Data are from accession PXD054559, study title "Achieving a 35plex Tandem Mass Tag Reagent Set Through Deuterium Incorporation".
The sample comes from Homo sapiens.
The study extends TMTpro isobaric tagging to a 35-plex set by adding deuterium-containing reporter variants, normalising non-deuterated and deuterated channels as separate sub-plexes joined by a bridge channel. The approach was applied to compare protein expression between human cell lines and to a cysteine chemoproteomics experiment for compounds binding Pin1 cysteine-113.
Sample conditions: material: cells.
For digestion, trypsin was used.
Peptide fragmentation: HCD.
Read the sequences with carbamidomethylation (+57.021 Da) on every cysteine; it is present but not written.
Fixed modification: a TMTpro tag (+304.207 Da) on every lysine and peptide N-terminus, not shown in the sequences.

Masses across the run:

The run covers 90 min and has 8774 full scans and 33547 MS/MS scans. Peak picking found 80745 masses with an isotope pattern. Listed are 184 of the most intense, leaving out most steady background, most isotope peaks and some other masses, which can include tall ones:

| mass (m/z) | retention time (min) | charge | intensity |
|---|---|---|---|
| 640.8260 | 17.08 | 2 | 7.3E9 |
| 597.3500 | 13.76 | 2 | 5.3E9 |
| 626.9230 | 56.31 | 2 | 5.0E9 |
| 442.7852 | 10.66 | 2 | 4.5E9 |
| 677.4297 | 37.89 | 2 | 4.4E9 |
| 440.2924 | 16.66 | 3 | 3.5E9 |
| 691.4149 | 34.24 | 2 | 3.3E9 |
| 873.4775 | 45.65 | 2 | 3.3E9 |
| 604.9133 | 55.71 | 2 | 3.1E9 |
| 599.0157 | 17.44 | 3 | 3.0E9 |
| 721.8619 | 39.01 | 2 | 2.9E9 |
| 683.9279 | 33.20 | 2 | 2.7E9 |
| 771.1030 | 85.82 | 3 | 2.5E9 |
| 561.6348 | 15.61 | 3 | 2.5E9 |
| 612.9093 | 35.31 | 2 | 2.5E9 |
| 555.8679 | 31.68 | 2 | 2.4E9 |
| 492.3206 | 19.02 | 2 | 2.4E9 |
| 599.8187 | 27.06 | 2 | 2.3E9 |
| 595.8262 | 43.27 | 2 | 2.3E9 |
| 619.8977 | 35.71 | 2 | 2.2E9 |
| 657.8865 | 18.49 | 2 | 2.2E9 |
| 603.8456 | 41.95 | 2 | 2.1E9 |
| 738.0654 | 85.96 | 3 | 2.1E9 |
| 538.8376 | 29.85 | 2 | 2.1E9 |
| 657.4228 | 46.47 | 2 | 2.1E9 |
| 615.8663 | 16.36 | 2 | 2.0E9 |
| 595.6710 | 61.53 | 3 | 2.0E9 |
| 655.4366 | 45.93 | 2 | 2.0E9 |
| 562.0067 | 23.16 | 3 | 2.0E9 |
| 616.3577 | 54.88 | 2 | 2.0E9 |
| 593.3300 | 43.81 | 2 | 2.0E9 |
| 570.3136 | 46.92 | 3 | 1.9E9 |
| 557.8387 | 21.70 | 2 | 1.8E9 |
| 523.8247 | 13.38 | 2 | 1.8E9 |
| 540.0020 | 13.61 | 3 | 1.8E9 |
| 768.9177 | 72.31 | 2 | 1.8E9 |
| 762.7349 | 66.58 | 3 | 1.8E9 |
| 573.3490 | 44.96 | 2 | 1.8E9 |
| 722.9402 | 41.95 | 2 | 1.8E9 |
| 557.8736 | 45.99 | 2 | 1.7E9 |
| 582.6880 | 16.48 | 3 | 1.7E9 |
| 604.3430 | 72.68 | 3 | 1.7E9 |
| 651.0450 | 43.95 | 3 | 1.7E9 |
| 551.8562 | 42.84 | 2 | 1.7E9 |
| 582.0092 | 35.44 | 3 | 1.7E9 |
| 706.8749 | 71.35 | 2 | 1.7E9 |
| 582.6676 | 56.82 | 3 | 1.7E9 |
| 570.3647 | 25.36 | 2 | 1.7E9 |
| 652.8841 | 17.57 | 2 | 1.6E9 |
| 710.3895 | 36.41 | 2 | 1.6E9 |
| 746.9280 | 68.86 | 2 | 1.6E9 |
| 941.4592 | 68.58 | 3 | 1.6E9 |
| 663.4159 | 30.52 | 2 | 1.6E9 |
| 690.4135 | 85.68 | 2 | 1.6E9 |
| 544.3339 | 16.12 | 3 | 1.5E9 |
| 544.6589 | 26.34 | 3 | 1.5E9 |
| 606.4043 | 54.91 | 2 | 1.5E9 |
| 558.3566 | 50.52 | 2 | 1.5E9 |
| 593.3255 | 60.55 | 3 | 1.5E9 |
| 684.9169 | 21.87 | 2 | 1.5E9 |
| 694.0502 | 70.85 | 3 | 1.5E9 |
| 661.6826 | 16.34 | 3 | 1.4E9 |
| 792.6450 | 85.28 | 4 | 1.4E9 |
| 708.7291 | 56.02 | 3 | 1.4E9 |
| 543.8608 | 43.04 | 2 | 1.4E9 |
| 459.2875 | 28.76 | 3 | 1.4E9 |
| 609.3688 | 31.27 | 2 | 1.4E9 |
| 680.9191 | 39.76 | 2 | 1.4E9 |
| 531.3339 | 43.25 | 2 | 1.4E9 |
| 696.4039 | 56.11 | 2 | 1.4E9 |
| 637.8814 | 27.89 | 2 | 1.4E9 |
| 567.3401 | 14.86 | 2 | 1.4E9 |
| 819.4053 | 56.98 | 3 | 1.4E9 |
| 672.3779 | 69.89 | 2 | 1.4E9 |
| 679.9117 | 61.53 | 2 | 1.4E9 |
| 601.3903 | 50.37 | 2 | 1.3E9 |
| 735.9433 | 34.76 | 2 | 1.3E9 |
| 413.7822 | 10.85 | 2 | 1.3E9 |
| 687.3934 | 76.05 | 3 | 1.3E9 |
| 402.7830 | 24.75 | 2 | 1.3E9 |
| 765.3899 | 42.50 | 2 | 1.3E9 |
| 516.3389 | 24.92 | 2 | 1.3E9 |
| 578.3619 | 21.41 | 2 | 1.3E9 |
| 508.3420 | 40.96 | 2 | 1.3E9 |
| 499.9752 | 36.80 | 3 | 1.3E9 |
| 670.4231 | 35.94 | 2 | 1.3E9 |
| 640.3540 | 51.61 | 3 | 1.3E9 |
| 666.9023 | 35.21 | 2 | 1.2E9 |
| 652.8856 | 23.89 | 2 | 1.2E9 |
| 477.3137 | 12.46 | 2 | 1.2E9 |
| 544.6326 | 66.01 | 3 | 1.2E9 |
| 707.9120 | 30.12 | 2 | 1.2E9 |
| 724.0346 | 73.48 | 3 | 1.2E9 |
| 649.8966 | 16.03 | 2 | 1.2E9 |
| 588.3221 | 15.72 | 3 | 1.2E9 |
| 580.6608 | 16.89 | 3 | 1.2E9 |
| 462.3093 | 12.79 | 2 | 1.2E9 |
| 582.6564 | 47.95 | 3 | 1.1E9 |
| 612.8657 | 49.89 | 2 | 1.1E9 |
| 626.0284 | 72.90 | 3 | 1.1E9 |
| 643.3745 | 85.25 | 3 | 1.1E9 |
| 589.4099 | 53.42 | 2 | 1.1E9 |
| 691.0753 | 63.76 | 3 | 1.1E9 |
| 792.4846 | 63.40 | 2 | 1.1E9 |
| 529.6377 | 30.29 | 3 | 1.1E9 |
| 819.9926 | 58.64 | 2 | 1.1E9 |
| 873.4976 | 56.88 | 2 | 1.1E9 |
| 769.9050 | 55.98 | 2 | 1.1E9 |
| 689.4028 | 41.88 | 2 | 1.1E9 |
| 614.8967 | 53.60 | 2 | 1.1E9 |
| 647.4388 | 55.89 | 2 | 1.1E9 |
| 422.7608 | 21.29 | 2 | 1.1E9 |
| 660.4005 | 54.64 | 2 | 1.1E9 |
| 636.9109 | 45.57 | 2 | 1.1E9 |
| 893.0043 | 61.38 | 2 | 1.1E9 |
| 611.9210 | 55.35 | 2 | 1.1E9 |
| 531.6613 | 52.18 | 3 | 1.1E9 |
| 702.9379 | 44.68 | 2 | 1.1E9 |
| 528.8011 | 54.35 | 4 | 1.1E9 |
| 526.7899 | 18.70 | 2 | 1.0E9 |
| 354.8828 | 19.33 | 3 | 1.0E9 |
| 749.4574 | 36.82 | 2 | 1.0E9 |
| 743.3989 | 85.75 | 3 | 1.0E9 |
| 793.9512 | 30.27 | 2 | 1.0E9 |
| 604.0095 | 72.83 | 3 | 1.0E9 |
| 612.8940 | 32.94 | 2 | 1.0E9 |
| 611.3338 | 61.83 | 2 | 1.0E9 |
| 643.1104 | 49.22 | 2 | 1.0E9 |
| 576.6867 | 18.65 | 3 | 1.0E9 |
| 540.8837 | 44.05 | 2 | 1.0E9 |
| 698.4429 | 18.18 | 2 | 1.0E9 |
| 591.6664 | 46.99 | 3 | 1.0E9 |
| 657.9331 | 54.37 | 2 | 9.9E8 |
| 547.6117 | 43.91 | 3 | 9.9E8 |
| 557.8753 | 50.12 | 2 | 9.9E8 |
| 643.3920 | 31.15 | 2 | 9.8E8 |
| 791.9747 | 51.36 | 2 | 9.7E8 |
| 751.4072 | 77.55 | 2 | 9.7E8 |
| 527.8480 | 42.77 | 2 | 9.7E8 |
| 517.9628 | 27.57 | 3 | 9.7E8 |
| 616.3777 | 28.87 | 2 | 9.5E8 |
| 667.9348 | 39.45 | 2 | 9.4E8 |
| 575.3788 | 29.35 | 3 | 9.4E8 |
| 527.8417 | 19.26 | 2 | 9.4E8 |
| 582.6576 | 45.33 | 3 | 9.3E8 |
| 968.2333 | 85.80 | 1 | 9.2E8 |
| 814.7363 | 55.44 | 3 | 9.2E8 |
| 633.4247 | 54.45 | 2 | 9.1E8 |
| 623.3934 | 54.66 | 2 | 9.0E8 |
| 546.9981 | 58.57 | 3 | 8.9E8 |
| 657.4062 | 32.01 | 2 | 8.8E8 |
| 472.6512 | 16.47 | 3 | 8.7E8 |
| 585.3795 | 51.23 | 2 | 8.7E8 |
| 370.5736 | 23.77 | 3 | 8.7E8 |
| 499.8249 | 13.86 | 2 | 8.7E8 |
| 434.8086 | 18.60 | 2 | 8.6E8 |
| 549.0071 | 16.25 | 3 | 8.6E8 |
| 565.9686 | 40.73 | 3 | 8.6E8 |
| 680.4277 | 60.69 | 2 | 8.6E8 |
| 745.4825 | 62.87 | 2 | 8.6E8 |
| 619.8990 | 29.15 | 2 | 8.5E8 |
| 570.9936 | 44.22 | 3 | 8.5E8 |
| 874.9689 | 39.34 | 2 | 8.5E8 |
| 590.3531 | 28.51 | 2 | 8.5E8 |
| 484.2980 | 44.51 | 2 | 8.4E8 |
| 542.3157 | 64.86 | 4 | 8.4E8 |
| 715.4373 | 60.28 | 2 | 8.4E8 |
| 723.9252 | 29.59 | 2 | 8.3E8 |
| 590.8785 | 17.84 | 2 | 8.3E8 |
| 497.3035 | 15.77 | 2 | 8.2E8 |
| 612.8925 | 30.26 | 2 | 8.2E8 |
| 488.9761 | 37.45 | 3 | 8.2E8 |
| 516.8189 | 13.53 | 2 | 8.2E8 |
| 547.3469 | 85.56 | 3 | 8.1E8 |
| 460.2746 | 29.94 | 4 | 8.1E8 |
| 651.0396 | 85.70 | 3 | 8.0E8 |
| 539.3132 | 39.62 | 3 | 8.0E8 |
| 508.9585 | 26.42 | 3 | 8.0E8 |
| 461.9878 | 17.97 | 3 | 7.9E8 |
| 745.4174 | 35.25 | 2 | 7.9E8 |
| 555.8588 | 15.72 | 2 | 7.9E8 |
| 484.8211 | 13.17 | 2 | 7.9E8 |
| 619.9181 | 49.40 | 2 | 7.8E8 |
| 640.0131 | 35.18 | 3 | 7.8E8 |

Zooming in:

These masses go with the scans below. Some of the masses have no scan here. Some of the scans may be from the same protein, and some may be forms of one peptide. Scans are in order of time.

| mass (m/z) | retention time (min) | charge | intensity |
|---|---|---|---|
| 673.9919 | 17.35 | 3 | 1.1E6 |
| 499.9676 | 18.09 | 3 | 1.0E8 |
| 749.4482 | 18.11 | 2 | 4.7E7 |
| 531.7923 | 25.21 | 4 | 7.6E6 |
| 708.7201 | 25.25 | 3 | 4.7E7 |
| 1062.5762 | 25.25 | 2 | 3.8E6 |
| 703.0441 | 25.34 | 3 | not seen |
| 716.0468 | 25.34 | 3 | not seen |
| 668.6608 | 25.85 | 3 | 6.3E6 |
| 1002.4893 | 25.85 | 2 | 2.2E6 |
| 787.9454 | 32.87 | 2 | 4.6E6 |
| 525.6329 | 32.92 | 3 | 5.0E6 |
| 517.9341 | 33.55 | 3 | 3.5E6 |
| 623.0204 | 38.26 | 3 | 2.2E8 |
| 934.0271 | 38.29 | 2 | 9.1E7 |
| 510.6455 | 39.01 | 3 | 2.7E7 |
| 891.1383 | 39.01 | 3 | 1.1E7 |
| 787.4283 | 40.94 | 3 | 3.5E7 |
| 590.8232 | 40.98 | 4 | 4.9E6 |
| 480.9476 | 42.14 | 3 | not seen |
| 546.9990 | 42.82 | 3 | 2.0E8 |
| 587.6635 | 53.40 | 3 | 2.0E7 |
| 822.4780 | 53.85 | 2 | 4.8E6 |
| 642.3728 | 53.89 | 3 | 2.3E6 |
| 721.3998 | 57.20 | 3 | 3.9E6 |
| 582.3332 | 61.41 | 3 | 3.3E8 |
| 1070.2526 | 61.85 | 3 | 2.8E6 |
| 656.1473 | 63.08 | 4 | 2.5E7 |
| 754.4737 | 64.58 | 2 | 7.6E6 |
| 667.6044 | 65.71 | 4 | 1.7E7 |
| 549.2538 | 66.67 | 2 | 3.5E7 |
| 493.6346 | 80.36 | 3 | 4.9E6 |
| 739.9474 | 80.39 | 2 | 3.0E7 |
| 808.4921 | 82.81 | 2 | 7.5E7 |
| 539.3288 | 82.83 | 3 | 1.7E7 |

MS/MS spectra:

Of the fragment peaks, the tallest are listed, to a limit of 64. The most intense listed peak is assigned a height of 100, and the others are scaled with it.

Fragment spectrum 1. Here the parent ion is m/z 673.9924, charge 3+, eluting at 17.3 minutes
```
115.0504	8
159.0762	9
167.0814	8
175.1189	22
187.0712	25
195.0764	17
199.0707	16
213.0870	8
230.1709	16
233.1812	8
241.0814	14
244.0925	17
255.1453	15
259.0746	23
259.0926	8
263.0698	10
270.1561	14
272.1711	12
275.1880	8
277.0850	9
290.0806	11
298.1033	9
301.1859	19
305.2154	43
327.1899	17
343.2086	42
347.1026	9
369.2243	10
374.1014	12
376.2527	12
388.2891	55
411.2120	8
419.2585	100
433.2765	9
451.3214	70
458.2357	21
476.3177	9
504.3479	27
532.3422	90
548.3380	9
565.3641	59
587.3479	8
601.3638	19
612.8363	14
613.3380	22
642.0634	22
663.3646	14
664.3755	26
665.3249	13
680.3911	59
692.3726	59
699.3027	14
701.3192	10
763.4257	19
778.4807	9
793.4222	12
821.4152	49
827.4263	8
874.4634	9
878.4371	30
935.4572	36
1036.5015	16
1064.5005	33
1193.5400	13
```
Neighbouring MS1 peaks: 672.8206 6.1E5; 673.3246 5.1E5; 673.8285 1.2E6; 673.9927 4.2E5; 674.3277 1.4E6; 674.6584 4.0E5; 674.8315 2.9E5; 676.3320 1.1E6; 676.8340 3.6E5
Peaks accounted for:
115.05	internal GG
159.08	internal EG-CO
187.07	internal EG
241.08	internal EE-H2O
244.09	internal EGG
259.07	internal EM[Oxidation]-H2O
259.09	internal EE
263.07	internal M[Oxidation]D
277.09	internal EM[Oxidation]
290.08	internal CE
305.22	whole tag
347.10	internal CEG
419.26	b1
451.32	y1
504.35	a2
532.34	b2
548.34	y2-NH3
565.36	y2
663.36	y3-NH3
664.38	a3
680.39	y3
692.37	b3
763.43	y4-CH4SO
793.42	a4
821.42	b4
827.43	y4
878.44	b5
935.46	b6
1036.50	a7
1064.50	b7
1193.54	b8
ID: NICEGGEEM[Oxidation]DNK
Certainty: confident

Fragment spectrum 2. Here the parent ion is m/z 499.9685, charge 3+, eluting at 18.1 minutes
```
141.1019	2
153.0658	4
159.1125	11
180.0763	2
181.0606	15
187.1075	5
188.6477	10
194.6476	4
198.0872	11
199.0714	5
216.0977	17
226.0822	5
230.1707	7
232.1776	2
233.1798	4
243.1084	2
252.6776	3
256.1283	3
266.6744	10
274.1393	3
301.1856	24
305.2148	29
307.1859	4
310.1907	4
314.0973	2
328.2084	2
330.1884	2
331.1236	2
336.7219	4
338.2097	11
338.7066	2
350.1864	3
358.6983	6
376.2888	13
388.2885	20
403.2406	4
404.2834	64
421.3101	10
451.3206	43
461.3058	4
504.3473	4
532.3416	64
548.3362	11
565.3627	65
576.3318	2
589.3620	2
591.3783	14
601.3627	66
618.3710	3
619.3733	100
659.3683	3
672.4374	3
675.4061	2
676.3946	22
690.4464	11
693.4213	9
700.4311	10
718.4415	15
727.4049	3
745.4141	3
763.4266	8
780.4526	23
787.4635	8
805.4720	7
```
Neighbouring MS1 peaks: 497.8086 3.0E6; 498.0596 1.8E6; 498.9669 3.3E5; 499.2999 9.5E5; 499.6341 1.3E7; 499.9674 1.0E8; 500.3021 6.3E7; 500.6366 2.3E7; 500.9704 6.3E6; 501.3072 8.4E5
Peaks accounted for:
159.11	internal SV-CO
187.11	internal SV
198.09	internal QS-H2O
216.10	internal QS
243.11	internal QN
256.13	internal SVS-H2O
274.14	internal SVS
305.21	whole tag
376.29	a1
404.28	b1
451.32	y1
504.35	a2
532.34	b2
548.34	y2-NH3
565.36	y2
591.38	a3
601.36	b3-H2O
619.37	b3
675.41	y3-H2O
676.39	y3-NH3
690.45	a4
693.42	y3
700.43	b4-H2O
718.44	b4
763.43	y4-NH3
780.45	y4
787.46	b5-H2O
805.47	b5
ID: VQSVSQNK
Certainty: confident

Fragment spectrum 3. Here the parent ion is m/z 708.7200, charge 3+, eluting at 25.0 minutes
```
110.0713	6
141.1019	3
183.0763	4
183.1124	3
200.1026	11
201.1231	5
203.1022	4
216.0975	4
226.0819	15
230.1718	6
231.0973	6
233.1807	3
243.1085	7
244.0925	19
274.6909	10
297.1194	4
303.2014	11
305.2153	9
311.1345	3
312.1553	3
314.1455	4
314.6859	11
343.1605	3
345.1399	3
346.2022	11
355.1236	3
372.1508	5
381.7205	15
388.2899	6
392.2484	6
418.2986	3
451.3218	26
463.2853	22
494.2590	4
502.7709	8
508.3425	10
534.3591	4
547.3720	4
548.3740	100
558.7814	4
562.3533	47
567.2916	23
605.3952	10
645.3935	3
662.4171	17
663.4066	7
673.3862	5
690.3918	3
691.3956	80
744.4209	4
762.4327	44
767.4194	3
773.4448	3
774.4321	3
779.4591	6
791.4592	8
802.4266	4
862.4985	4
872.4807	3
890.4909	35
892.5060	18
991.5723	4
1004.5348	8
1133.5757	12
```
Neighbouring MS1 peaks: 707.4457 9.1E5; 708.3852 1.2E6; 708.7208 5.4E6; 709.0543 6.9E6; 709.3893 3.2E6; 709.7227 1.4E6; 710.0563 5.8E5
Peaks accounted for:
183.11	internal VT-H2O
200.10	internal AQ
201.12	internal VT
203.10	internal TE-CO
216.10	internal NE-CO
226.08	internal NE-H2O
231.10	internal TE
243.11	internal QN
244.09	internal NE
274.69	y2 2+
305.22	whole tag
314.15	internal AQN
343.16	internal NEV
345.14	internal TEN
372.15	internal QNE
392.25	b1
451.32	y1
463.29	b2
534.36	a3
548.37	y2
562.35	b3
645.39	y3-NH3
662.42	y3
673.39	b4-H2O
691.40	b4
744.42	b5-H2O
762.43	b5
773.44	y4-H2O
774.43	y4-NH3
791.46	y4
862.50	a6
872.48	b6-H2O
890.49	b6
892.51	y5
991.57	y6
1004.53	b7
1133.58	b8
ID: SAVEAQNEVTENPK
Certainty: confident

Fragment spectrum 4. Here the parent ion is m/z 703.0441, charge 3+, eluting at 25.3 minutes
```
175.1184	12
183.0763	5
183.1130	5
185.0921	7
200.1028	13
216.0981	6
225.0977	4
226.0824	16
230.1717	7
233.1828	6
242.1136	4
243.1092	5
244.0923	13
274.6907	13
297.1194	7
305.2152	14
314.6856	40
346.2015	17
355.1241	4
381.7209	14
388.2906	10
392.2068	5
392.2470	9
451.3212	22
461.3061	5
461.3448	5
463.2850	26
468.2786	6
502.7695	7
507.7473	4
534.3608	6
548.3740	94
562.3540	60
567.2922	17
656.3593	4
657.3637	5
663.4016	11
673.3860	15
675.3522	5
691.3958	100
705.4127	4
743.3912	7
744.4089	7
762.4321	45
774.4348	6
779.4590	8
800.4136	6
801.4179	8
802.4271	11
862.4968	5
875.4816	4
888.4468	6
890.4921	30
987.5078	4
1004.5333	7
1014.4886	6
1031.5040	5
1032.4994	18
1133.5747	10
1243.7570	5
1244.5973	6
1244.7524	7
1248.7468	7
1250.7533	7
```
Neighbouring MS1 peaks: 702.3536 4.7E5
Relative to scan 3, the neutral mass is about 17.03 Da lighter. Shared peaks include scan 3's b4, b5, b6, b7, b8, y1, y2 and y2 2+. Moved by the same mass: that scan's y4 to 774.43, y5 to 875.48.
Peaks accounted for:
200.10	internal AQ
216.10	internal NE-CO
226.08	internal NE-H2O
243.11	internal QN
244.09	internal NE
274.69	y2 2+
305.22	whole tag
314.69	y3-NH3 2+
392.25	b1
451.32	y1
463.29	b2
534.36	a3
548.37	y2
562.35	b3
663.40	a4
673.39	b4-H2O
691.40	b4
762.43	b5
774.43	y4
862.50	a6
875.48	y5
890.49	b6
987.51	b7-NH3
1004.53	b7
1133.57	b8
ID: SAVEAQNEVTEN[Ammonia-loss]PK
Certainty: likely

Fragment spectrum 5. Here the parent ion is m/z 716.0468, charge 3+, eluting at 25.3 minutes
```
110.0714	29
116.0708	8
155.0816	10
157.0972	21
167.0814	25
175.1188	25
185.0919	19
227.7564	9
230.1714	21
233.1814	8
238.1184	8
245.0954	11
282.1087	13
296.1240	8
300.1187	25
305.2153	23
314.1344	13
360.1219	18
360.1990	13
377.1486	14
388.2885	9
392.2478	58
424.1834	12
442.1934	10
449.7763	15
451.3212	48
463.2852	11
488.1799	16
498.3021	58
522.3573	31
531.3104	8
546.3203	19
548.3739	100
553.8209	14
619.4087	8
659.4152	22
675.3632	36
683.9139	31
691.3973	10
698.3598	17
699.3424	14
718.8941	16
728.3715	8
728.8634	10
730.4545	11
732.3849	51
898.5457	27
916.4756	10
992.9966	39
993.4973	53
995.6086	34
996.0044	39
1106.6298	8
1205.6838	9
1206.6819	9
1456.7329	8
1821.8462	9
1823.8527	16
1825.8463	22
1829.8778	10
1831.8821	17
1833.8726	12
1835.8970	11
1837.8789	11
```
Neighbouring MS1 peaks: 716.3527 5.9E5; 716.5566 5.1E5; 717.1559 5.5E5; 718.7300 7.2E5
Peaks accounted for:
305.22	whole tag
392.25	b1
451.32	y1
463.29	b2
548.37	y2
691.40	b4
728.37	y10 2+
ID: SAVEAQNEVTENPK with a sodium ion in place of a proton (+21.982 Da); the site is not settled
Certainty: unlikely

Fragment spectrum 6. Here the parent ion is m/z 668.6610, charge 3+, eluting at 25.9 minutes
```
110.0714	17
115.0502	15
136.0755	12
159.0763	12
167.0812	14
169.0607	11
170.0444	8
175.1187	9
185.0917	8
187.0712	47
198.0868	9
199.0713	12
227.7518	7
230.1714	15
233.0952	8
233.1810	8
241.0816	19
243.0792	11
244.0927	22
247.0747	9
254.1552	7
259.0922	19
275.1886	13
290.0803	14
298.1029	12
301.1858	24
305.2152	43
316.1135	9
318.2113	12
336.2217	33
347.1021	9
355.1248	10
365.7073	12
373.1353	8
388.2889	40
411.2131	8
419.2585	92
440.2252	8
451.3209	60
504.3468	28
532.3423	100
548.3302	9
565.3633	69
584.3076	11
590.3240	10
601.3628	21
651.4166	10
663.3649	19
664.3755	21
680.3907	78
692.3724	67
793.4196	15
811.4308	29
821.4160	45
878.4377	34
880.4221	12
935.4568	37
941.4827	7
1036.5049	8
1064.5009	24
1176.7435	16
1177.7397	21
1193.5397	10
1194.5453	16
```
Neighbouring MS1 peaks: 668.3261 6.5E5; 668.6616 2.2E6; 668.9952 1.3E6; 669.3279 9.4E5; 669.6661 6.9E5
Relative to scan 1, the neutral mass is about 15.99 Da lighter. Recurring here: that scan's b4, b5, b6, b7, b8, y1, y2 and y3. Shifted by that mass: that scan's y4 to 811.43.
Peaks accounted for:
115.05	internal GG
159.08	internal EG-CO
169.06	internal EG-H2O
187.07	internal EG
241.08	internal EE-H2O
244.09	internal EGG
247.07	internal MD
259.09	internal EE
290.08	internal CE
298.10	internal GEE-H2O
305.22	whole tag
316.11	internal GEE
347.10	internal CEG
373.14	internal EGGE
419.26	b1
451.32	y1
504.35	a2
532.34	b2
565.36	y2
663.36	y3-NH3
664.38	a3
680.39	y3
692.37	b3
793.42	y4-H2O
811.43	y4
821.42	b4
878.44	b5
935.46	b6
1036.50	a7
1064.50	b7
1193.54	b8
ID: NICEGGEEMDNK
Certainty: confident

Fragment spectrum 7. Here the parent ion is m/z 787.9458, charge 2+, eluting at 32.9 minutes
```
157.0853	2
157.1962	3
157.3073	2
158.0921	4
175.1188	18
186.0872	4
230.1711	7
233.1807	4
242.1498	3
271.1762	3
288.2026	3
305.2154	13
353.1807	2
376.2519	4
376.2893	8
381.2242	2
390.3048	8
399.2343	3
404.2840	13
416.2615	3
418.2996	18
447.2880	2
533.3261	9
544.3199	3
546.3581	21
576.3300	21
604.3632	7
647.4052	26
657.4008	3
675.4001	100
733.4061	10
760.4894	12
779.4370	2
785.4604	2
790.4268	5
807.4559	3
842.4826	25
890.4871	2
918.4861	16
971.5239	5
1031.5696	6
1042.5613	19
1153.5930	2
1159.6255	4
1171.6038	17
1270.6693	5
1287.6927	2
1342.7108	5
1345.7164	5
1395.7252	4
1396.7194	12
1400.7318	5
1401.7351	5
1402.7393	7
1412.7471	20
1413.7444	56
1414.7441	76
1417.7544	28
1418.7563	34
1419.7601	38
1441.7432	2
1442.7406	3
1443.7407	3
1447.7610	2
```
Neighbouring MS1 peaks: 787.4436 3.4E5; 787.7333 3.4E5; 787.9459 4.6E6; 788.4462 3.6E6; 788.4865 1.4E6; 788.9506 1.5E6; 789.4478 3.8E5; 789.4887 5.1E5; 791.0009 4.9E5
Peaks accounted for:
158.09	y1-NH3
175.12	y1
271.18	y2-NH3
288.20	y2
305.22	whole tag
376.29	a1
399.23	y3-NH3
404.28	b1
416.26	y3
533.33	b2
544.32	y4
604.36	b3
657.40	y5
733.41	b4
779.44	p-NH3 2+
785.46	y6
790.43	b5
842.48	y7
890.49	a6
918.49	b6
971.52	y8
1031.57	b7
1042.56	y9
1153.59	y10-H2O
1159.63	b8
1171.60	y10
1270.67	b9-NH3
1287.69	b9
ID: VEAEGQLQQLR
Certainty: confident

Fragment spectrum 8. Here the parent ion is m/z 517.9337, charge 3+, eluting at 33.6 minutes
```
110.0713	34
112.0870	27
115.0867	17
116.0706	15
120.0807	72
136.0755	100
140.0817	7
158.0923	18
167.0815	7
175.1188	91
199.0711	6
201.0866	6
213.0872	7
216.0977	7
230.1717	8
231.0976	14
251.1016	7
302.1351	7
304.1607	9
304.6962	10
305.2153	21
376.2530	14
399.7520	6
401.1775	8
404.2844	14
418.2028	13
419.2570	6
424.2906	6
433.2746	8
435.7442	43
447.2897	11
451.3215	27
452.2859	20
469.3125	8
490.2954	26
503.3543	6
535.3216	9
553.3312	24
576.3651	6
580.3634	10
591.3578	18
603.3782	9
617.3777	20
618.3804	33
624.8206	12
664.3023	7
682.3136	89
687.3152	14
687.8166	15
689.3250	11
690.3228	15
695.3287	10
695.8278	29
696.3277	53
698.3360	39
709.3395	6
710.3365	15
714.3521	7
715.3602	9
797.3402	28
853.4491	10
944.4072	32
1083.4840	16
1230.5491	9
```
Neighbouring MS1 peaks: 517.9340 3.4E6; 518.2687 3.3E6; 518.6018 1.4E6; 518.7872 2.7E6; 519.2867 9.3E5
Peaks accounted for:
112.09	Imm-R-NH3
120.08	Imm-F
136.08	Imm-Y
158.09	y1-NH3
175.12	y1
216.10	internal TN
304.16	y2
304.70	b2 2+
305.22	whole tag
401.18	y3-NH3
418.20	y3
424.29	a1
435.74	b4 2+
452.29	b1
591.36	b2-NH3
624.82	b7 2+
664.30	y5-H2O
682.31	y5
797.34	y6
853.45	b4-NH3
944.41	y7
1083.48	y8-NH3
ID: FRFDYTNER
Certainty: confident

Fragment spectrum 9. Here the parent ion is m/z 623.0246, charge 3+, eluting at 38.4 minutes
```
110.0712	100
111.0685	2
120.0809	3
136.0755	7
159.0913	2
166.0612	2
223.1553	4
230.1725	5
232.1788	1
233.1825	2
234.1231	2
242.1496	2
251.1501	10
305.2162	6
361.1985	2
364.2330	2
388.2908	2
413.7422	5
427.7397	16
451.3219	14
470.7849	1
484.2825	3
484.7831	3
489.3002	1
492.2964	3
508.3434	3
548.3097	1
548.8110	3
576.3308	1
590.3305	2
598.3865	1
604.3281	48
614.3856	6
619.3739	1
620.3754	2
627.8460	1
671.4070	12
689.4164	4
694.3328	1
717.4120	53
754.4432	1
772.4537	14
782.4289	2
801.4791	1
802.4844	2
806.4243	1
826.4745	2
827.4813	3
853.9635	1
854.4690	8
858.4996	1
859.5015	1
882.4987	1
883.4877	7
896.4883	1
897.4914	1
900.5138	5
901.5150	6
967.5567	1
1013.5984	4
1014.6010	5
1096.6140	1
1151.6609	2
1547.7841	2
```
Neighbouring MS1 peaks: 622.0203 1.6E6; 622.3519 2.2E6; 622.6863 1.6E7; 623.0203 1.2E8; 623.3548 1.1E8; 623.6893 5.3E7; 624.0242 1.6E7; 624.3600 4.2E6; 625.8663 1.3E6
Peaks accounted for:
110.07	Imm-H
136.08	Imm-Y
223.16	internal LH-CO
242.15	internal LQ
251.15	internal LH
305.22	whole tag
364.23	internal LHL
427.74	b5 2+
451.32	y1
484.28	b6 2+
484.78	b6 2+ isotope
489.30	b2
492.30	internal LHLQ
548.31	b7 2+
576.33	a3
604.33	b3
614.39	y2
671.41	y3
689.42	a4
717.41	b4
754.44	y4-H2O
772.45	y4
826.47	a5
854.47	b5
882.50	y5-H2O
883.49	y5-NH3
900.51	y5
967.56	b6
1013.60	y6
ID: PSDLHLQTGYK
Certainty: confident

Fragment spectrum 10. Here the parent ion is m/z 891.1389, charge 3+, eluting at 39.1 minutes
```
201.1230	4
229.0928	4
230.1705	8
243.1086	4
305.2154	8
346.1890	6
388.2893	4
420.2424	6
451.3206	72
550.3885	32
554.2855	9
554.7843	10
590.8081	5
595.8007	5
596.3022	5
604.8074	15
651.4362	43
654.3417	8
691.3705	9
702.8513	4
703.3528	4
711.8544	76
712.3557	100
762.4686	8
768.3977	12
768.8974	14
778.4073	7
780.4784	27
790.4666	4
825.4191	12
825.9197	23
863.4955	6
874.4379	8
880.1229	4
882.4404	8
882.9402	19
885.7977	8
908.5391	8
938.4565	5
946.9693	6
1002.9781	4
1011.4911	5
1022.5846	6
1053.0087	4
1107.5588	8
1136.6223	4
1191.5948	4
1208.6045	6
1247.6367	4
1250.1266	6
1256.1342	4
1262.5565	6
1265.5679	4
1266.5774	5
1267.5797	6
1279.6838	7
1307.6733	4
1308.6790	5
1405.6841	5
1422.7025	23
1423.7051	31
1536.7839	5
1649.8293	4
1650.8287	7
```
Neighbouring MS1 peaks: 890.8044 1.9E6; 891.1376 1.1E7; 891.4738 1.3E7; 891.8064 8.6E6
Peaks accounted for:
201.12	internal SI
229.09	internal NN
243.11	internal NQ
305.22	whole tag
346.19	b3 2+
420.24	b1
451.32	y1
550.39	y2
554.29	b7 2+
554.78	b7 2+ isotope
595.80	b8-H2O 2+
596.30	b8-H2O 2+ isotope
604.81	b8 2+
651.44	y3
654.34	b9 2+
691.37	b3
702.85	b10-H2O 2+
703.35	b10-H2O 2+ isotope
711.85	b10 2+
712.36	b10 2+ isotope
762.47	y4-H2O
768.40	b11 2+
768.90	b11 2+ isotope
778.41	b4
780.48	y4
825.42	b12 2+
825.92	b12 2+ isotope
882.44	b13 2+
908.54	y5
1022.58	y6
1053.01	b16-NH3 2+
1107.56	b7
1136.62	y7
1208.60	b8
1279.68	a9
1307.67	b9
1308.68	b9 isotope
1405.68	b10-NH3
1422.70	b10
1423.71	b10 isotope
1649.83	b12
ID: DRDSISETVDLNNQETVK
Certainty: confident

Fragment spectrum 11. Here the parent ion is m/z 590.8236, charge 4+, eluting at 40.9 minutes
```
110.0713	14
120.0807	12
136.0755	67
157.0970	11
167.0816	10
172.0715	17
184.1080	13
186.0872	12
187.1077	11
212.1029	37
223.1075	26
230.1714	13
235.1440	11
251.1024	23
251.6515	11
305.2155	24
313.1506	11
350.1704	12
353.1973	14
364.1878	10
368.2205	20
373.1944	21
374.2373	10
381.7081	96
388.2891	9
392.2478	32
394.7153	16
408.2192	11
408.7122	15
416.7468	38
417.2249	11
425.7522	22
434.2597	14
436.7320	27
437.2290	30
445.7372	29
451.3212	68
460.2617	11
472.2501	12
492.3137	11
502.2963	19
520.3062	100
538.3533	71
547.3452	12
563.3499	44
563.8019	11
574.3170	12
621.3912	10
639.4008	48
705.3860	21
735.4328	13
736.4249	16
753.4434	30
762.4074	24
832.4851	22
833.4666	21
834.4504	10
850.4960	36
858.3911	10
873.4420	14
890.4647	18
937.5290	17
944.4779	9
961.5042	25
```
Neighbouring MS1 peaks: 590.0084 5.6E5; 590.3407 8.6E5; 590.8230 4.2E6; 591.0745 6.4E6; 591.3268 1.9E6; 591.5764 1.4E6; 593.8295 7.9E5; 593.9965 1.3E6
Peaks accounted for:
136.08	Imm-Y
172.07	internal NG
184.11	internal PN-CO
186.09	internal AN
187.11	internal VS
212.10	internal PN
223.11	internal SY-CO
251.10	internal SY
305.22	whole tag
313.15	internal PNT
350.17	internal SYV
364.19	internal LSY
368.22	y4-H2O 2+
392.25	b1
416.75	y5-H2O 2+
425.75	y5 2+
451.32	y1
460.26	y6-H2O 2+
492.31	a2
502.30	b2-H2O
520.31	b2
538.35	y2
563.35	a3
574.32	b3-NH3
621.39	y3-H2O
639.40	y3
705.39	b4
735.43	y4-H2O
753.44	y4
762.41	b5
832.49	y5-H2O
833.47	y5-NH3
850.50	y5
873.44	b7-NH3
890.46	b7
937.53	y6
944.48	b8-NH3
961.50	b8
ID: SQANGAGALSYVSPNTSK
Certainty: confident

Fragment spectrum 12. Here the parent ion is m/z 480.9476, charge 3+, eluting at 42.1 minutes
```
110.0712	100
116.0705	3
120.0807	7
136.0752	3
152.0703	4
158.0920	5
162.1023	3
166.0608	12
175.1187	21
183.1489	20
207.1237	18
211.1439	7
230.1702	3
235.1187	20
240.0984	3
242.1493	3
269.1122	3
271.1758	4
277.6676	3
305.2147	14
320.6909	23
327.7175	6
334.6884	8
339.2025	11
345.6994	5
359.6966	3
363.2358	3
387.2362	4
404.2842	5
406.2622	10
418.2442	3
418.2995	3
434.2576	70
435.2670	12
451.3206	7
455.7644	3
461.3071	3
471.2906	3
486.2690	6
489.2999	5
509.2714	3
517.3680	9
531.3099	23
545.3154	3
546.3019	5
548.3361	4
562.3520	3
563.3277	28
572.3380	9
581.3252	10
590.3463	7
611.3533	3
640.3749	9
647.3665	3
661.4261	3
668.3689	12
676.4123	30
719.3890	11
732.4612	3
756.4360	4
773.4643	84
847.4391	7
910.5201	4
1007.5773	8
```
Peaks accounted for:
110.07	Imm-H
120.08	Imm-F
158.09	y1-NH3
175.12	y1
183.15	internal PL-CO
207.12	internal PH-CO
211.14	internal PL
235.12	internal PH
242.15	internal LQ
271.18	y2-NH3
305.21	whole tag
334.69	b3 2+
339.20	internal PLQ
387.24	y6 2+
406.26	a1
418.24	y3-NH3
434.26	b1
435.27	y3
455.76	y7 2+
486.27	internal PLQF
531.31	b2
545.32	y4-H2O
546.30	y4-NH3
563.33	y4
640.37	a3
668.37	b3
676.41	y5
756.44	y6-NH3
773.46	y6
910.52	y7
1007.58	y8
ID: EPHPLQFLR
Certainty: confident

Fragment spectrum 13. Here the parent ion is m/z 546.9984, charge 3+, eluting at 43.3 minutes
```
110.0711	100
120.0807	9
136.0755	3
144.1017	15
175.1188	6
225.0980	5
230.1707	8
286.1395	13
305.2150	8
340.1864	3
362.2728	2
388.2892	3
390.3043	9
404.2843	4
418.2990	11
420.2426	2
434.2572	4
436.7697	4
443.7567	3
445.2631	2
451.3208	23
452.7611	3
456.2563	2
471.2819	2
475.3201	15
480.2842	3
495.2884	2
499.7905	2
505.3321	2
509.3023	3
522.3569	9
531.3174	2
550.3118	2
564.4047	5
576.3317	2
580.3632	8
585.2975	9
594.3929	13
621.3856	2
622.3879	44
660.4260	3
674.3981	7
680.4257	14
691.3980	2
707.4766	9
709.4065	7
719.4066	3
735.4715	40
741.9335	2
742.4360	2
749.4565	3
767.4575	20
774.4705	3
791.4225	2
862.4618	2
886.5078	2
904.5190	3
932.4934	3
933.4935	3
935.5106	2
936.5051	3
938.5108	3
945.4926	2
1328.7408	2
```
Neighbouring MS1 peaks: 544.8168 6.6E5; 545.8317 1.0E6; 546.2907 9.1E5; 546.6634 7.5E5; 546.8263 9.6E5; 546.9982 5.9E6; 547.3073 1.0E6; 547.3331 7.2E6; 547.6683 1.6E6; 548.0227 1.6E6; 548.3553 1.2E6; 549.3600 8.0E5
Peaks accounted for:
110.07	Imm-H
120.08	Imm-F
225.10	internal HS
305.22	whole tag
390.30	a1
418.30	b1
436.77	b5 2+
443.76	y6-H2O 2+
451.32	y1
452.76	y6 2+
471.28	b6-H2O 2+
475.32	b2
480.28	b6 2+
499.79	b7-H2O 2+
505.33	y2-NH3
509.30	y7 2+
522.36	y2
550.31	b8-H2O 2+
594.39	a3
622.39	b3
680.43	y4
707.48	a4
735.47	b4
767.46	y5
886.51	y6-H2O
904.52	y6
ID: LGFLHSGTAK
Certainty: confident

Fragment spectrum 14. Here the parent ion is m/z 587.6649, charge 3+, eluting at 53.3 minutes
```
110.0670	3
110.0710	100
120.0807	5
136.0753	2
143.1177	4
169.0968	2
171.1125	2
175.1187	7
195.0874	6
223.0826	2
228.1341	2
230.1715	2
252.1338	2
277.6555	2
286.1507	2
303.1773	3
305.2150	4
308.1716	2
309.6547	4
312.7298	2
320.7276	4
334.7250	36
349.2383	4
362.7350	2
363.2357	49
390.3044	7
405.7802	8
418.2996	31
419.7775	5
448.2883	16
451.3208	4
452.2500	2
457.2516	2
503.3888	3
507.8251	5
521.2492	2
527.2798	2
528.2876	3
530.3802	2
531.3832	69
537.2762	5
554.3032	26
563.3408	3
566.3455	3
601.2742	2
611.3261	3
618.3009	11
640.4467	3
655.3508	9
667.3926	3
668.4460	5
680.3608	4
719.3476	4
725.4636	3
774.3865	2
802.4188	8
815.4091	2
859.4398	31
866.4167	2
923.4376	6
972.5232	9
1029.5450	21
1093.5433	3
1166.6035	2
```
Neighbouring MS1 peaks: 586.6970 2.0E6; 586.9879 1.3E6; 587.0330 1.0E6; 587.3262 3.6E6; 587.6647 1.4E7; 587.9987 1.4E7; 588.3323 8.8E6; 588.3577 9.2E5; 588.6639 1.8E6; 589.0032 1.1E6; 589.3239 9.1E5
Peaks accounted for:
110.07	Imm-H
120.08	Imm-F
143.12	internal GL-CO
169.10	internal PA
171.11	internal GL
175.12	y1
195.09	internal HG
228.13	internal GLG
277.66	y5-CH4SO 2+
286.15	y2-NH3
303.18	y2
305.22	whole tag
308.17	internal LHG
309.65	y5 2+
334.73	b3 2+
363.24	b4 2+
390.30	a1
418.30	b1
419.78	b5 2+
448.29	b6 2+
457.25	y4-CH4SO
503.39	a2
521.25	y4
531.38	b2
554.30	y5-CH4SO
563.34	b8-H2O 2+
601.27	y5-NH3
618.30	y5
640.45	a3
655.35	y6-CH4SO
668.45	b3
719.35	y6
725.46	b4
802.42	y7-CH4SO
859.44	y8-CH4SO
866.42	y7
923.44	y8
972.52	y9-CH4SO
1029.55	y10-CH4SO
1093.54	y10
1166.60	y11-CH4SO
ID: ILHGLGFTPAM[Oxidation]QR
Certainty: confident

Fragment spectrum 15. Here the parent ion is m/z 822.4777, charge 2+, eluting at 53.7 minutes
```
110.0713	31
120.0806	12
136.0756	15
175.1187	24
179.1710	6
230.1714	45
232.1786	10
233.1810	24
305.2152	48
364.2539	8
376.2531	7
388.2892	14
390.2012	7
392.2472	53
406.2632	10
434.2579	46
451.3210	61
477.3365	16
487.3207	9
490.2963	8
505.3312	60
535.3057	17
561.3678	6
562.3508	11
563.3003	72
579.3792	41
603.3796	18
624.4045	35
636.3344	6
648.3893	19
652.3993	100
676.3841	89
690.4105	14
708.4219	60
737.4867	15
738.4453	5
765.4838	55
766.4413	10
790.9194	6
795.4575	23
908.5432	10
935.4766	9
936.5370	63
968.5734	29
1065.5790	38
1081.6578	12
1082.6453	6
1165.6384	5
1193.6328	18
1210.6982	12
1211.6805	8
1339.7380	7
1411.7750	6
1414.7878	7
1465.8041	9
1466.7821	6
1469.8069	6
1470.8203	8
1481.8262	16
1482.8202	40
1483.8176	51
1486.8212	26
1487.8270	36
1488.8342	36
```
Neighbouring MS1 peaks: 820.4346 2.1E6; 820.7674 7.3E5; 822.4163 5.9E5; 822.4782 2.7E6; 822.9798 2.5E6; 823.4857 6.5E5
Peaks accounted for:
120.08	Imm-F
305.22	whole tag
390.20	internal ELF
406.26	a1
434.26	b1
451.32	y1
535.31	a2
561.37	y2-H2O
562.35	y2-NH3
563.30	b2
579.38	y2
648.39	a3
676.38	b3
690.41	y3-H2O
708.42	y3
908.54	a5
936.54	b5
968.57	y5
1065.58	b6
1081.66	y6
1165.64	a7
1193.63	b7
1210.70	y7
ID: EELFIEQK
Certainty: confident

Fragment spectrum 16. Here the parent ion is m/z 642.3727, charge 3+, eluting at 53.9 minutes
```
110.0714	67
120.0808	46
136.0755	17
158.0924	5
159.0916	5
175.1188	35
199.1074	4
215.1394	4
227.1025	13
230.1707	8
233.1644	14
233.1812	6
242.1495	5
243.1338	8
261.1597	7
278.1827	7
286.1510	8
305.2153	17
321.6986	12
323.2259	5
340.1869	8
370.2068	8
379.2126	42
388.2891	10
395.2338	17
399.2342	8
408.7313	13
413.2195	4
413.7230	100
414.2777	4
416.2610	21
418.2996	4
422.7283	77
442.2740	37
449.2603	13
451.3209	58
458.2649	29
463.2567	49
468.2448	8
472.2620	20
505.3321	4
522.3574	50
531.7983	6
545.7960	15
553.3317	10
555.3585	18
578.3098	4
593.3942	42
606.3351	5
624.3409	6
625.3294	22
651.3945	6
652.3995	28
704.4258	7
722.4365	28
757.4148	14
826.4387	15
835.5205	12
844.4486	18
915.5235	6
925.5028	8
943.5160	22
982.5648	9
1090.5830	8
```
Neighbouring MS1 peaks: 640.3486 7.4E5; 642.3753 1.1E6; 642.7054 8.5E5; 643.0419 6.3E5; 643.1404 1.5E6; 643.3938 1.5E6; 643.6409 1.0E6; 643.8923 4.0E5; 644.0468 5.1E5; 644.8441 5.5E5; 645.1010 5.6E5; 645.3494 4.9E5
Peaks accounted for:
110.07	Imm-H
120.08	Imm-F
215.14	internal LE-CO
233.16	internal FL-CO
243.13	internal LE
261.16	internal FL
278.18	b2 2+
305.22	whole tag
321.70	b3 2+
370.21	b4-H2O 2+
379.21	b4 2+
413.72	b5-H2O 2+
414.28	a1
422.73	b5 2+
442.27	b1
451.32	y1
463.26	b6-H2O 2+
472.26	b6 2+
505.33	y2-NH3
522.36	y2
545.80	b7 2+
555.36	b2
593.39	y3
704.43	y4-H2O
722.44	y4
757.41	b4
826.44	b5-H2O
835.52	y5
844.45	b5
915.52	a6
925.50	b6-H2O
943.52	b6
1090.58	b7
ID: HISDSVFLEAAK
Certainty: confident

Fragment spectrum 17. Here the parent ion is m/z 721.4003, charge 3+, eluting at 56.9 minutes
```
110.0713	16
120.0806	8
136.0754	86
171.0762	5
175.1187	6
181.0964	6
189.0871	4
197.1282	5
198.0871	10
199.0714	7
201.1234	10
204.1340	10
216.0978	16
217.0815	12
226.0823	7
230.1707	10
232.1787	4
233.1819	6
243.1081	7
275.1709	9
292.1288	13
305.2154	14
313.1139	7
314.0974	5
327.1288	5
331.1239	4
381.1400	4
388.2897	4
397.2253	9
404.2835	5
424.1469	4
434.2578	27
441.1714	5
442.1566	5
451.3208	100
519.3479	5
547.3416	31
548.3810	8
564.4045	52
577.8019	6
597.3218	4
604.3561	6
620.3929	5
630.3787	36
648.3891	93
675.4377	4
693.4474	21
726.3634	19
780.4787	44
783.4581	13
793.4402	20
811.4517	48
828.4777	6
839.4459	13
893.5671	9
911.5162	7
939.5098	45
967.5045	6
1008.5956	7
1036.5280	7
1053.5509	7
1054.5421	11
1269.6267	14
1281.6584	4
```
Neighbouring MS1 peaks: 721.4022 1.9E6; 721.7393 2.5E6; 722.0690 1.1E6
Peaks accounted for:
136.08	Imm-Y
189.09	internal TD-CO
198.09	internal NT-H2O
199.07	internal TD-H2O
201.12	internal LS
216.10	internal NT
217.08	internal TD
243.11	internal QN
292.13	internal YQ
305.22	whole tag
313.11	internal NTD-H2O
331.12	internal NTD
434.26	b1
451.32	y1
519.35	a2
547.34	b2
564.40	y2
620.39	a3
630.38	b3-H2O
648.39	b3
675.44	y3-H2O
693.45	y3
780.48	y4
783.46	a4
793.44	b4-H2O
811.45	b4
893.57	y5
911.52	a5
939.51	b5
1008.60	y6
1036.53	b6-NH3
1053.55	b6
1269.63	b8
ID: ELTYQNTDLSEIK
Certainty: confident

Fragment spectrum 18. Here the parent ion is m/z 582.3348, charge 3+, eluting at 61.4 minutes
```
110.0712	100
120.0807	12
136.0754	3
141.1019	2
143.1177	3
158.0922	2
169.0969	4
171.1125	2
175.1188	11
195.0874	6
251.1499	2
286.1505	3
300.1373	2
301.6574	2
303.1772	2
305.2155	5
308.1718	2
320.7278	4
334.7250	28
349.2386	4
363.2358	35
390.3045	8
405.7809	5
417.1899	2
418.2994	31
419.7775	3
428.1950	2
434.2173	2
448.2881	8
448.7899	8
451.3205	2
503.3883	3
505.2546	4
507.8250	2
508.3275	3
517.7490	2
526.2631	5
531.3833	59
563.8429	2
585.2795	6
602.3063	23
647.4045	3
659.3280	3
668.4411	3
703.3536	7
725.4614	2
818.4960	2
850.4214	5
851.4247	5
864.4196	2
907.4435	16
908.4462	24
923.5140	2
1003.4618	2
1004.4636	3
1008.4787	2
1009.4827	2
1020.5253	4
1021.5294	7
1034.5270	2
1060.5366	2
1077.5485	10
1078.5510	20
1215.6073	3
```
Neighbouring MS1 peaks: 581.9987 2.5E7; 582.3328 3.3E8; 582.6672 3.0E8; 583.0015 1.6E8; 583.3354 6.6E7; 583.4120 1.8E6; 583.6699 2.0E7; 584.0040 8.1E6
Relative to scan 14, the neutral mass is about 15.99 Da lighter. The peaks in common include that scan's b3, b3 2+, b4, b4 2+, b5 2+, b6 2+, y1 and y2. Moved by the same mass, divided by the ion's charge: that scan's y4 to 505.25, y5 to 602.31, y5 2+ to 301.66, y6 to 703.35, y7 to 850.42.
Peaks accounted for:
110.07	Imm-H
120.08	Imm-F
141.10	internal PA-CO
143.12	internal GL-CO
158.09	y1-NH3
169.10	internal PA
171.11	internal GL
175.12	y1
195.09	internal HG
251.15	internal LH
286.15	y2-NH3
300.14	internal PAM
301.66	y5 2+
303.18	y2
305.22	whole tag
308.17	internal LHG
334.73	b3 2+
363.24	b4 2+
390.30	a1
417.19	y3-NH3
418.30	b1
419.78	b5 2+
428.20	internal PAMQ
434.22	y3
448.29	b6 2+
448.79	b6 2+ isotope
503.39	a2
505.25	y4
531.38	b2
585.28	y5-NH3
602.31	y5
668.44	b3
703.35	y6
725.46	b4
850.42	y7
851.42	y7 isotope
907.44	y8
1020.53	y9
1077.55	y10
ID: ILHGLGFTPAMQR
Certainty: confident

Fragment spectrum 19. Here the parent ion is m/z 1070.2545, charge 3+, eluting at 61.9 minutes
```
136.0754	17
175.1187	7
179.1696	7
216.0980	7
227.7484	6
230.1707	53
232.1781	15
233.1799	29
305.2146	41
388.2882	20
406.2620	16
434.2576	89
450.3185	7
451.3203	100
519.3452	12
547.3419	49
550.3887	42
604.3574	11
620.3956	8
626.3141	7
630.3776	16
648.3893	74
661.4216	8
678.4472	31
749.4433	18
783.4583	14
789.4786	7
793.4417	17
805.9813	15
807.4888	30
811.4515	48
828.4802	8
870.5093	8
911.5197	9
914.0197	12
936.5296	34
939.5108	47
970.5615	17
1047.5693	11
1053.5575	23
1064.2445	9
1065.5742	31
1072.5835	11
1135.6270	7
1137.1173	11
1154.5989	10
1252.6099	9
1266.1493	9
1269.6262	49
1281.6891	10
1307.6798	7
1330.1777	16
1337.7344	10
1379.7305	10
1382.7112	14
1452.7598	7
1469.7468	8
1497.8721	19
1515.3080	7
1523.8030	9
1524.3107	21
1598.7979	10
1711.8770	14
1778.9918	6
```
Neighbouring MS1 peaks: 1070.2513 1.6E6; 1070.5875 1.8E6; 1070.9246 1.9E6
Compared with scan 17, the neutral mass is about 1046.56 Da heavier. Shared peaks include scan 17's b1, b2, b3, b4, b5, b6, b8 and y1.
Peaks accounted for:
136.08	Imm-Y
216.10	internal NT
305.21	whole tag
406.26	a1
434.26	b1
451.32	y1
519.35	a2
547.34	b2
550.39	y2
620.40	a3
630.38	b3-H2O
648.39	b3
661.42	y3-NH3
678.45	y3
749.44	y7 2+
783.46	a4
789.48	y4-H2O
793.44	b4-H2O
805.98	y8 2+
807.49	y4
811.45	b4
870.51	y9 2+
911.52	a5
914.02	y10 2+
936.53	y5
939.51	b5
970.56	y11 2+
1047.57	y6-H2O
1053.56	b6
1064.24	p-H2O 3+
1065.57	y6
1072.58	b13 2+
1135.63	y14 2+
1137.12	b14 2+
1154.60	b7
1252.61	b8-NH3
1266.15	b16 2+
1269.63	b8
1330.18	b17 2+
1379.73	b18 2+
1382.71	b9
1469.75	b10
1497.87	y7
1598.80	b11
1711.88	b12
ID: ELTYQNTDLSEIKEEEQVK
Certainty: confident

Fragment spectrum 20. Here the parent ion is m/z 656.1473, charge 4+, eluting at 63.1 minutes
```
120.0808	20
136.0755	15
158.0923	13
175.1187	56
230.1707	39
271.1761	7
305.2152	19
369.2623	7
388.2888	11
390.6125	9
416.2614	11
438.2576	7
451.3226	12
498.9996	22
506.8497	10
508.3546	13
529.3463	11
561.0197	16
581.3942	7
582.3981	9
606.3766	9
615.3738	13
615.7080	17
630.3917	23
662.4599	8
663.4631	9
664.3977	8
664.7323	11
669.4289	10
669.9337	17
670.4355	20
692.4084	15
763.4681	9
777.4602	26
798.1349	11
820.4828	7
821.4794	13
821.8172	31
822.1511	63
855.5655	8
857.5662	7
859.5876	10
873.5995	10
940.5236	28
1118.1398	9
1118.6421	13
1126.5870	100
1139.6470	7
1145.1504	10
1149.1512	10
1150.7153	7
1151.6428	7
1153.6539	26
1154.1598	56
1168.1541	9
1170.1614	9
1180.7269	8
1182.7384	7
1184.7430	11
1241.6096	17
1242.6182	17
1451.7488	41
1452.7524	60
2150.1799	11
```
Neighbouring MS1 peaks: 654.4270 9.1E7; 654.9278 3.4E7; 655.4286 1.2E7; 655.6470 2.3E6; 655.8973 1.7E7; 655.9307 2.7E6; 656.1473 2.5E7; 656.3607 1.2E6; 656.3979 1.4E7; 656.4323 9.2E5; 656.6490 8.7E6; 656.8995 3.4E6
Peaks accounted for:
120.08	Imm-F
136.08	Imm-Y
158.09	y1-NH3
175.12	y1
271.18	y2-NH3
305.22	whole tag
369.26	b1 2+
390.61	b2 3+
416.26	y3
499.00	b5 3+
529.35	y4
561.02	b7 3+
615.37	b8 3+
615.71	b8 3+ isotope
630.39	y5
664.40	b9 3+
664.73	b9 3+ isotope
777.46	y6
940.52	y7
1126.59	y9
1241.61	y10
1242.62	y10 isotope
1451.75	y12
1452.75	y12 isotope
ID: KKPLDGEYFTLQIR via the M+1 peak
Certainty: confident

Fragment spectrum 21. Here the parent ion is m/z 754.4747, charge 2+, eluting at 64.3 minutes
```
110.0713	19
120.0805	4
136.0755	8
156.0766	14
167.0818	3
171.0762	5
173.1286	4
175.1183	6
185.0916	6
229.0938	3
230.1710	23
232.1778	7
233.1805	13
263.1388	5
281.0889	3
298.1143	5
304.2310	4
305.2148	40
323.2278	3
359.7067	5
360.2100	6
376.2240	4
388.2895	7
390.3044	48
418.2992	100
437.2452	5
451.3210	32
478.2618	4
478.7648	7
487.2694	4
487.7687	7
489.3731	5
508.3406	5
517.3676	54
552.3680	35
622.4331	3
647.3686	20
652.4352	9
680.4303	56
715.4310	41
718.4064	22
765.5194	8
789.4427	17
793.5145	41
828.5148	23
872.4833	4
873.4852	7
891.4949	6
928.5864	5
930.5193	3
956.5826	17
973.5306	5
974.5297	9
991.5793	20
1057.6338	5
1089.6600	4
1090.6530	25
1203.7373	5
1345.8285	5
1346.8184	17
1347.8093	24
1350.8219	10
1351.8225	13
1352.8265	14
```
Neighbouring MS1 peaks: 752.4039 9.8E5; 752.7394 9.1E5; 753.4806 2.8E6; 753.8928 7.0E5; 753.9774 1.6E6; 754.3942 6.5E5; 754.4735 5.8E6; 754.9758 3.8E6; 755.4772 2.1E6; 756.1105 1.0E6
Peaks accounted for:
136.08	Imm-Y
263.14	internal VY
305.21	whole tag
376.22	internal VYL
390.30	a1
418.30	b1
451.32	y1
489.37	a2
517.37	b2
552.37	y2
652.44	a3
680.43	b3
715.43	y3
765.52	a4
793.51	b4
828.51	y4
928.59	a5
956.58	b5
991.58	y5
1057.63	b6
1090.65	y6
ID: IVYLYTK
Certainty: confident

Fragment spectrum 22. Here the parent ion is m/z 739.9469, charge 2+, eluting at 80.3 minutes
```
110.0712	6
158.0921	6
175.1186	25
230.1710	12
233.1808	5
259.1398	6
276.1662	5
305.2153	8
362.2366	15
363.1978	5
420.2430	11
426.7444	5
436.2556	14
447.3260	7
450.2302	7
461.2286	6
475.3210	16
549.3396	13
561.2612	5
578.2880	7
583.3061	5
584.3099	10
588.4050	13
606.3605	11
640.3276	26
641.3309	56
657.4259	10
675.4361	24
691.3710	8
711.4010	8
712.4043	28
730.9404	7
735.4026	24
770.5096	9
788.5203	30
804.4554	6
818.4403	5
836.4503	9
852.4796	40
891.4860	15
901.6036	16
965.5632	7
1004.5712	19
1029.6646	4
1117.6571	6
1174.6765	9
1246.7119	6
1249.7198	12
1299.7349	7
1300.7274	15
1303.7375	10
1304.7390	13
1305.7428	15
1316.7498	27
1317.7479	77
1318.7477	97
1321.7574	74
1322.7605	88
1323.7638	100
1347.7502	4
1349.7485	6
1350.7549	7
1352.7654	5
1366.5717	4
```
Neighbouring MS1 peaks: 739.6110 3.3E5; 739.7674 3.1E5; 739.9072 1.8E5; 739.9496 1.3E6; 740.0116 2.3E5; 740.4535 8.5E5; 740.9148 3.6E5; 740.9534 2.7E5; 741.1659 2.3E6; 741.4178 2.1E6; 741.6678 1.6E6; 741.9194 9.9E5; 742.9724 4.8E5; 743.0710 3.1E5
Peaks accounted for:
158.09	y1-NH3
175.12	y1
259.14	y2-NH3
276.17	y2
305.22	whole tag
362.24	b1
363.20	y3
447.33	a2
450.23	y4
475.32	b2
561.26	y5-NH3
578.29	y5
588.41	b3
657.43	b4-H2O
675.44	b4
691.37	y6
730.94	p-H2O 2+
770.51	b5-H2O
788.52	b5
804.46	y7
891.49	y8
901.60	b6
1004.57	y9
1029.66	b7
1117.66	y10
ID: GILSLIQSSTR
Certainty: confident

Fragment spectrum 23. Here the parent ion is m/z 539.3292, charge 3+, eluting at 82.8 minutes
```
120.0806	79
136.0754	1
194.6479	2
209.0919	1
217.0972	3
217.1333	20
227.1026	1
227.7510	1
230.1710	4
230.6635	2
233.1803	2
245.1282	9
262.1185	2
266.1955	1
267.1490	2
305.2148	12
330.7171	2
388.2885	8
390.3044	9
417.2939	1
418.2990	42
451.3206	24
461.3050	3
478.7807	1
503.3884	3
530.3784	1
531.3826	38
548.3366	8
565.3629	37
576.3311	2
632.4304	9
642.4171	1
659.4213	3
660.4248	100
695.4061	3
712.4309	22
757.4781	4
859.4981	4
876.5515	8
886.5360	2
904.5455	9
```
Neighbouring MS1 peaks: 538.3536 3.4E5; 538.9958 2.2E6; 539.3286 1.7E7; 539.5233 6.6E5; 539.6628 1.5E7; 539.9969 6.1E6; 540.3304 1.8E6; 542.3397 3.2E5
Peaks accounted for:
120.08	Imm-F
209.09	internal EP-H2O
217.13	internal PF-CO
227.10	internal EP
245.13	internal PF
262.12	internal FN
305.21	whole tag
390.30	a1
418.30	b1
451.32	y1
478.78	y5 2+
503.39	a2
531.38	b2
548.34	y2-NH3
565.36	y2
632.43	a3
642.42	b3-H2O
660.42	b3
695.41	y3-NH3
712.43	y3
757.48	b4
859.50	y4
876.55	a5
886.54	b5-H2O
904.55	b5
ID: LIEPFFNK
Certainty: confident

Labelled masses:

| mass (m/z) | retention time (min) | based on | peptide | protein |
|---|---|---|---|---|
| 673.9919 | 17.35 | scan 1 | NICEGGEEM[Oxidation]DNK | POLR2A |
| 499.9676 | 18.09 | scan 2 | VQSVSQNK | NOL7 |
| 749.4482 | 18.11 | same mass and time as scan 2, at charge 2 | VQSVSQNK | NOL7 |
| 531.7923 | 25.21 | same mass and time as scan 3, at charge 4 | SAVEAQNEVTENPK | LRRFIP1 |
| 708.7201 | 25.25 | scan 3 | SAVEAQNEVTENPK | LRRFIP1 |
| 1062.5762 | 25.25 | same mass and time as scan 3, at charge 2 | SAVEAQNEVTENPK | LRRFIP1 |
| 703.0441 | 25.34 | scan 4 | SAVEAQNEVTEN[Ammonia-loss]PK (uncertain) | LRRFIP1, if the peptide is right |
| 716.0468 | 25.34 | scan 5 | SAVEAQNEVTENPK and a sodium ion in place of a proton (+21.982 Da), position not fixed by the fragments (only a guess) | LRRFIP1, if the peptide is right |
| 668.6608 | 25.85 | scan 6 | NICEGGEEMDNK | POLR2A |
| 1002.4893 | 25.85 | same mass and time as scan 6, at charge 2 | NICEGGEEMDNK | POLR2A |
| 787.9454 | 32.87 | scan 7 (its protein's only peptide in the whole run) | VEAEGQLQQLR | CROCC (rests on one peptide) |
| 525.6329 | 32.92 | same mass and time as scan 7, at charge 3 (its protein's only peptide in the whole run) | VEAEGQLQQLR | CROCC (rests on one peptide) |
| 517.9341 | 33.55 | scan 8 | FRFDYTNER | POLR2A |
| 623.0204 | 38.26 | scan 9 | PSDLHLQTGYK | POLR2A |
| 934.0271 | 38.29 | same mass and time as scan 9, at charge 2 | PSDLHLQTGYK | POLR2A |
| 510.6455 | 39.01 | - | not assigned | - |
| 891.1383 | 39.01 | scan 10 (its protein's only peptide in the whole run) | DRDSISETVDLNNQETVK | USP33 (rests on one peptide) |
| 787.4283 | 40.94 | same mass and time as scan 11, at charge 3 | SQANGAGALSYVSPNTSK | PARN |
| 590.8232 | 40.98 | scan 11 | SQANGAGALSYVSPNTSK | PARN |
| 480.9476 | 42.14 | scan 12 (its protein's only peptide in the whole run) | EPHPLQFLR | ELP6 (rests on one peptide) |
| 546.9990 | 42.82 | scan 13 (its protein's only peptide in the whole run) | LGFLHSGTAK | TP53 (rests on one peptide) |
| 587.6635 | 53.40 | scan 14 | ILHGLGFTPAM[Oxidation]QR | ABCF2 |
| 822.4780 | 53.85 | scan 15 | EELFIEQK | NOL7 |
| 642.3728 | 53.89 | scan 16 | HISDSVFLEAAK | ME2 |
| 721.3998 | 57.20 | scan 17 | ELTYQNTDLSEIK | LRRFIP1 |
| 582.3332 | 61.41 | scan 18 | ILHGLGFTPAMQR | ABCF2 |
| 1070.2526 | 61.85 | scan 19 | ELTYQNTDLSEIKEEEQVK | LRRFIP1 |
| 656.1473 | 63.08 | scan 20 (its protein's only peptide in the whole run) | KKPLDGEYFTLQIR via the M+1 peak | TP53 (rests on one peptide) |
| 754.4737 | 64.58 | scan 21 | IVYLYTK | RPL34 |
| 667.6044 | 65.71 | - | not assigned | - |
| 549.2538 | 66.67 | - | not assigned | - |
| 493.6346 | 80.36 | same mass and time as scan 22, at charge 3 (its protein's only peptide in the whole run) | GILSLIQSSTR | MFF (rests on one peptide) |
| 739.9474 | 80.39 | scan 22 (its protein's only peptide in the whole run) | GILSLIQSSTR | MFF (rests on one peptide) |
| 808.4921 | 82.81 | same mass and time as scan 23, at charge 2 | LIEPFFNK | PARN |
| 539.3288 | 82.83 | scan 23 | LIEPFFNK | PARN |

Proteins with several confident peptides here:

- Scans 1, 6, 8 and 9: 3 peptides of DNA-directed RNA polymerase II subunit RPB1 (POLR2A, P24928). These scans cover residues 152-163, 435-445 and 920-928 of its 1970 residues.
- Scans 2 and 15: 2 peptides of U3 small nucleolar RNA-associated protein NOL7 (NOL7, Q9UMY1). These scans cover residues 102-109 and 163-170 of its 257 residues.
- Scans 3, 17 and 19: 3 peptides of Leucine-rich repeat flightless-interacting protein 1 (LRRFIP1, Q32MZ4). These scans cover residues 594-612 and 618-631 of its 808 residues. Scans 4 and 5 may belong here too.
- Scans 11 and 23: 2 peptides of Poly(A)-specific ribonuclease PARN (PARN, O95453). These scans cover residues 151-168 and 414-421 of its 639 residues.
- Scans 13 and 20: 2 peptides of Cellular tumor antigen p53 (TP53, P04637). These scans cover residues 111-120 and 320-333 of its 393 residues.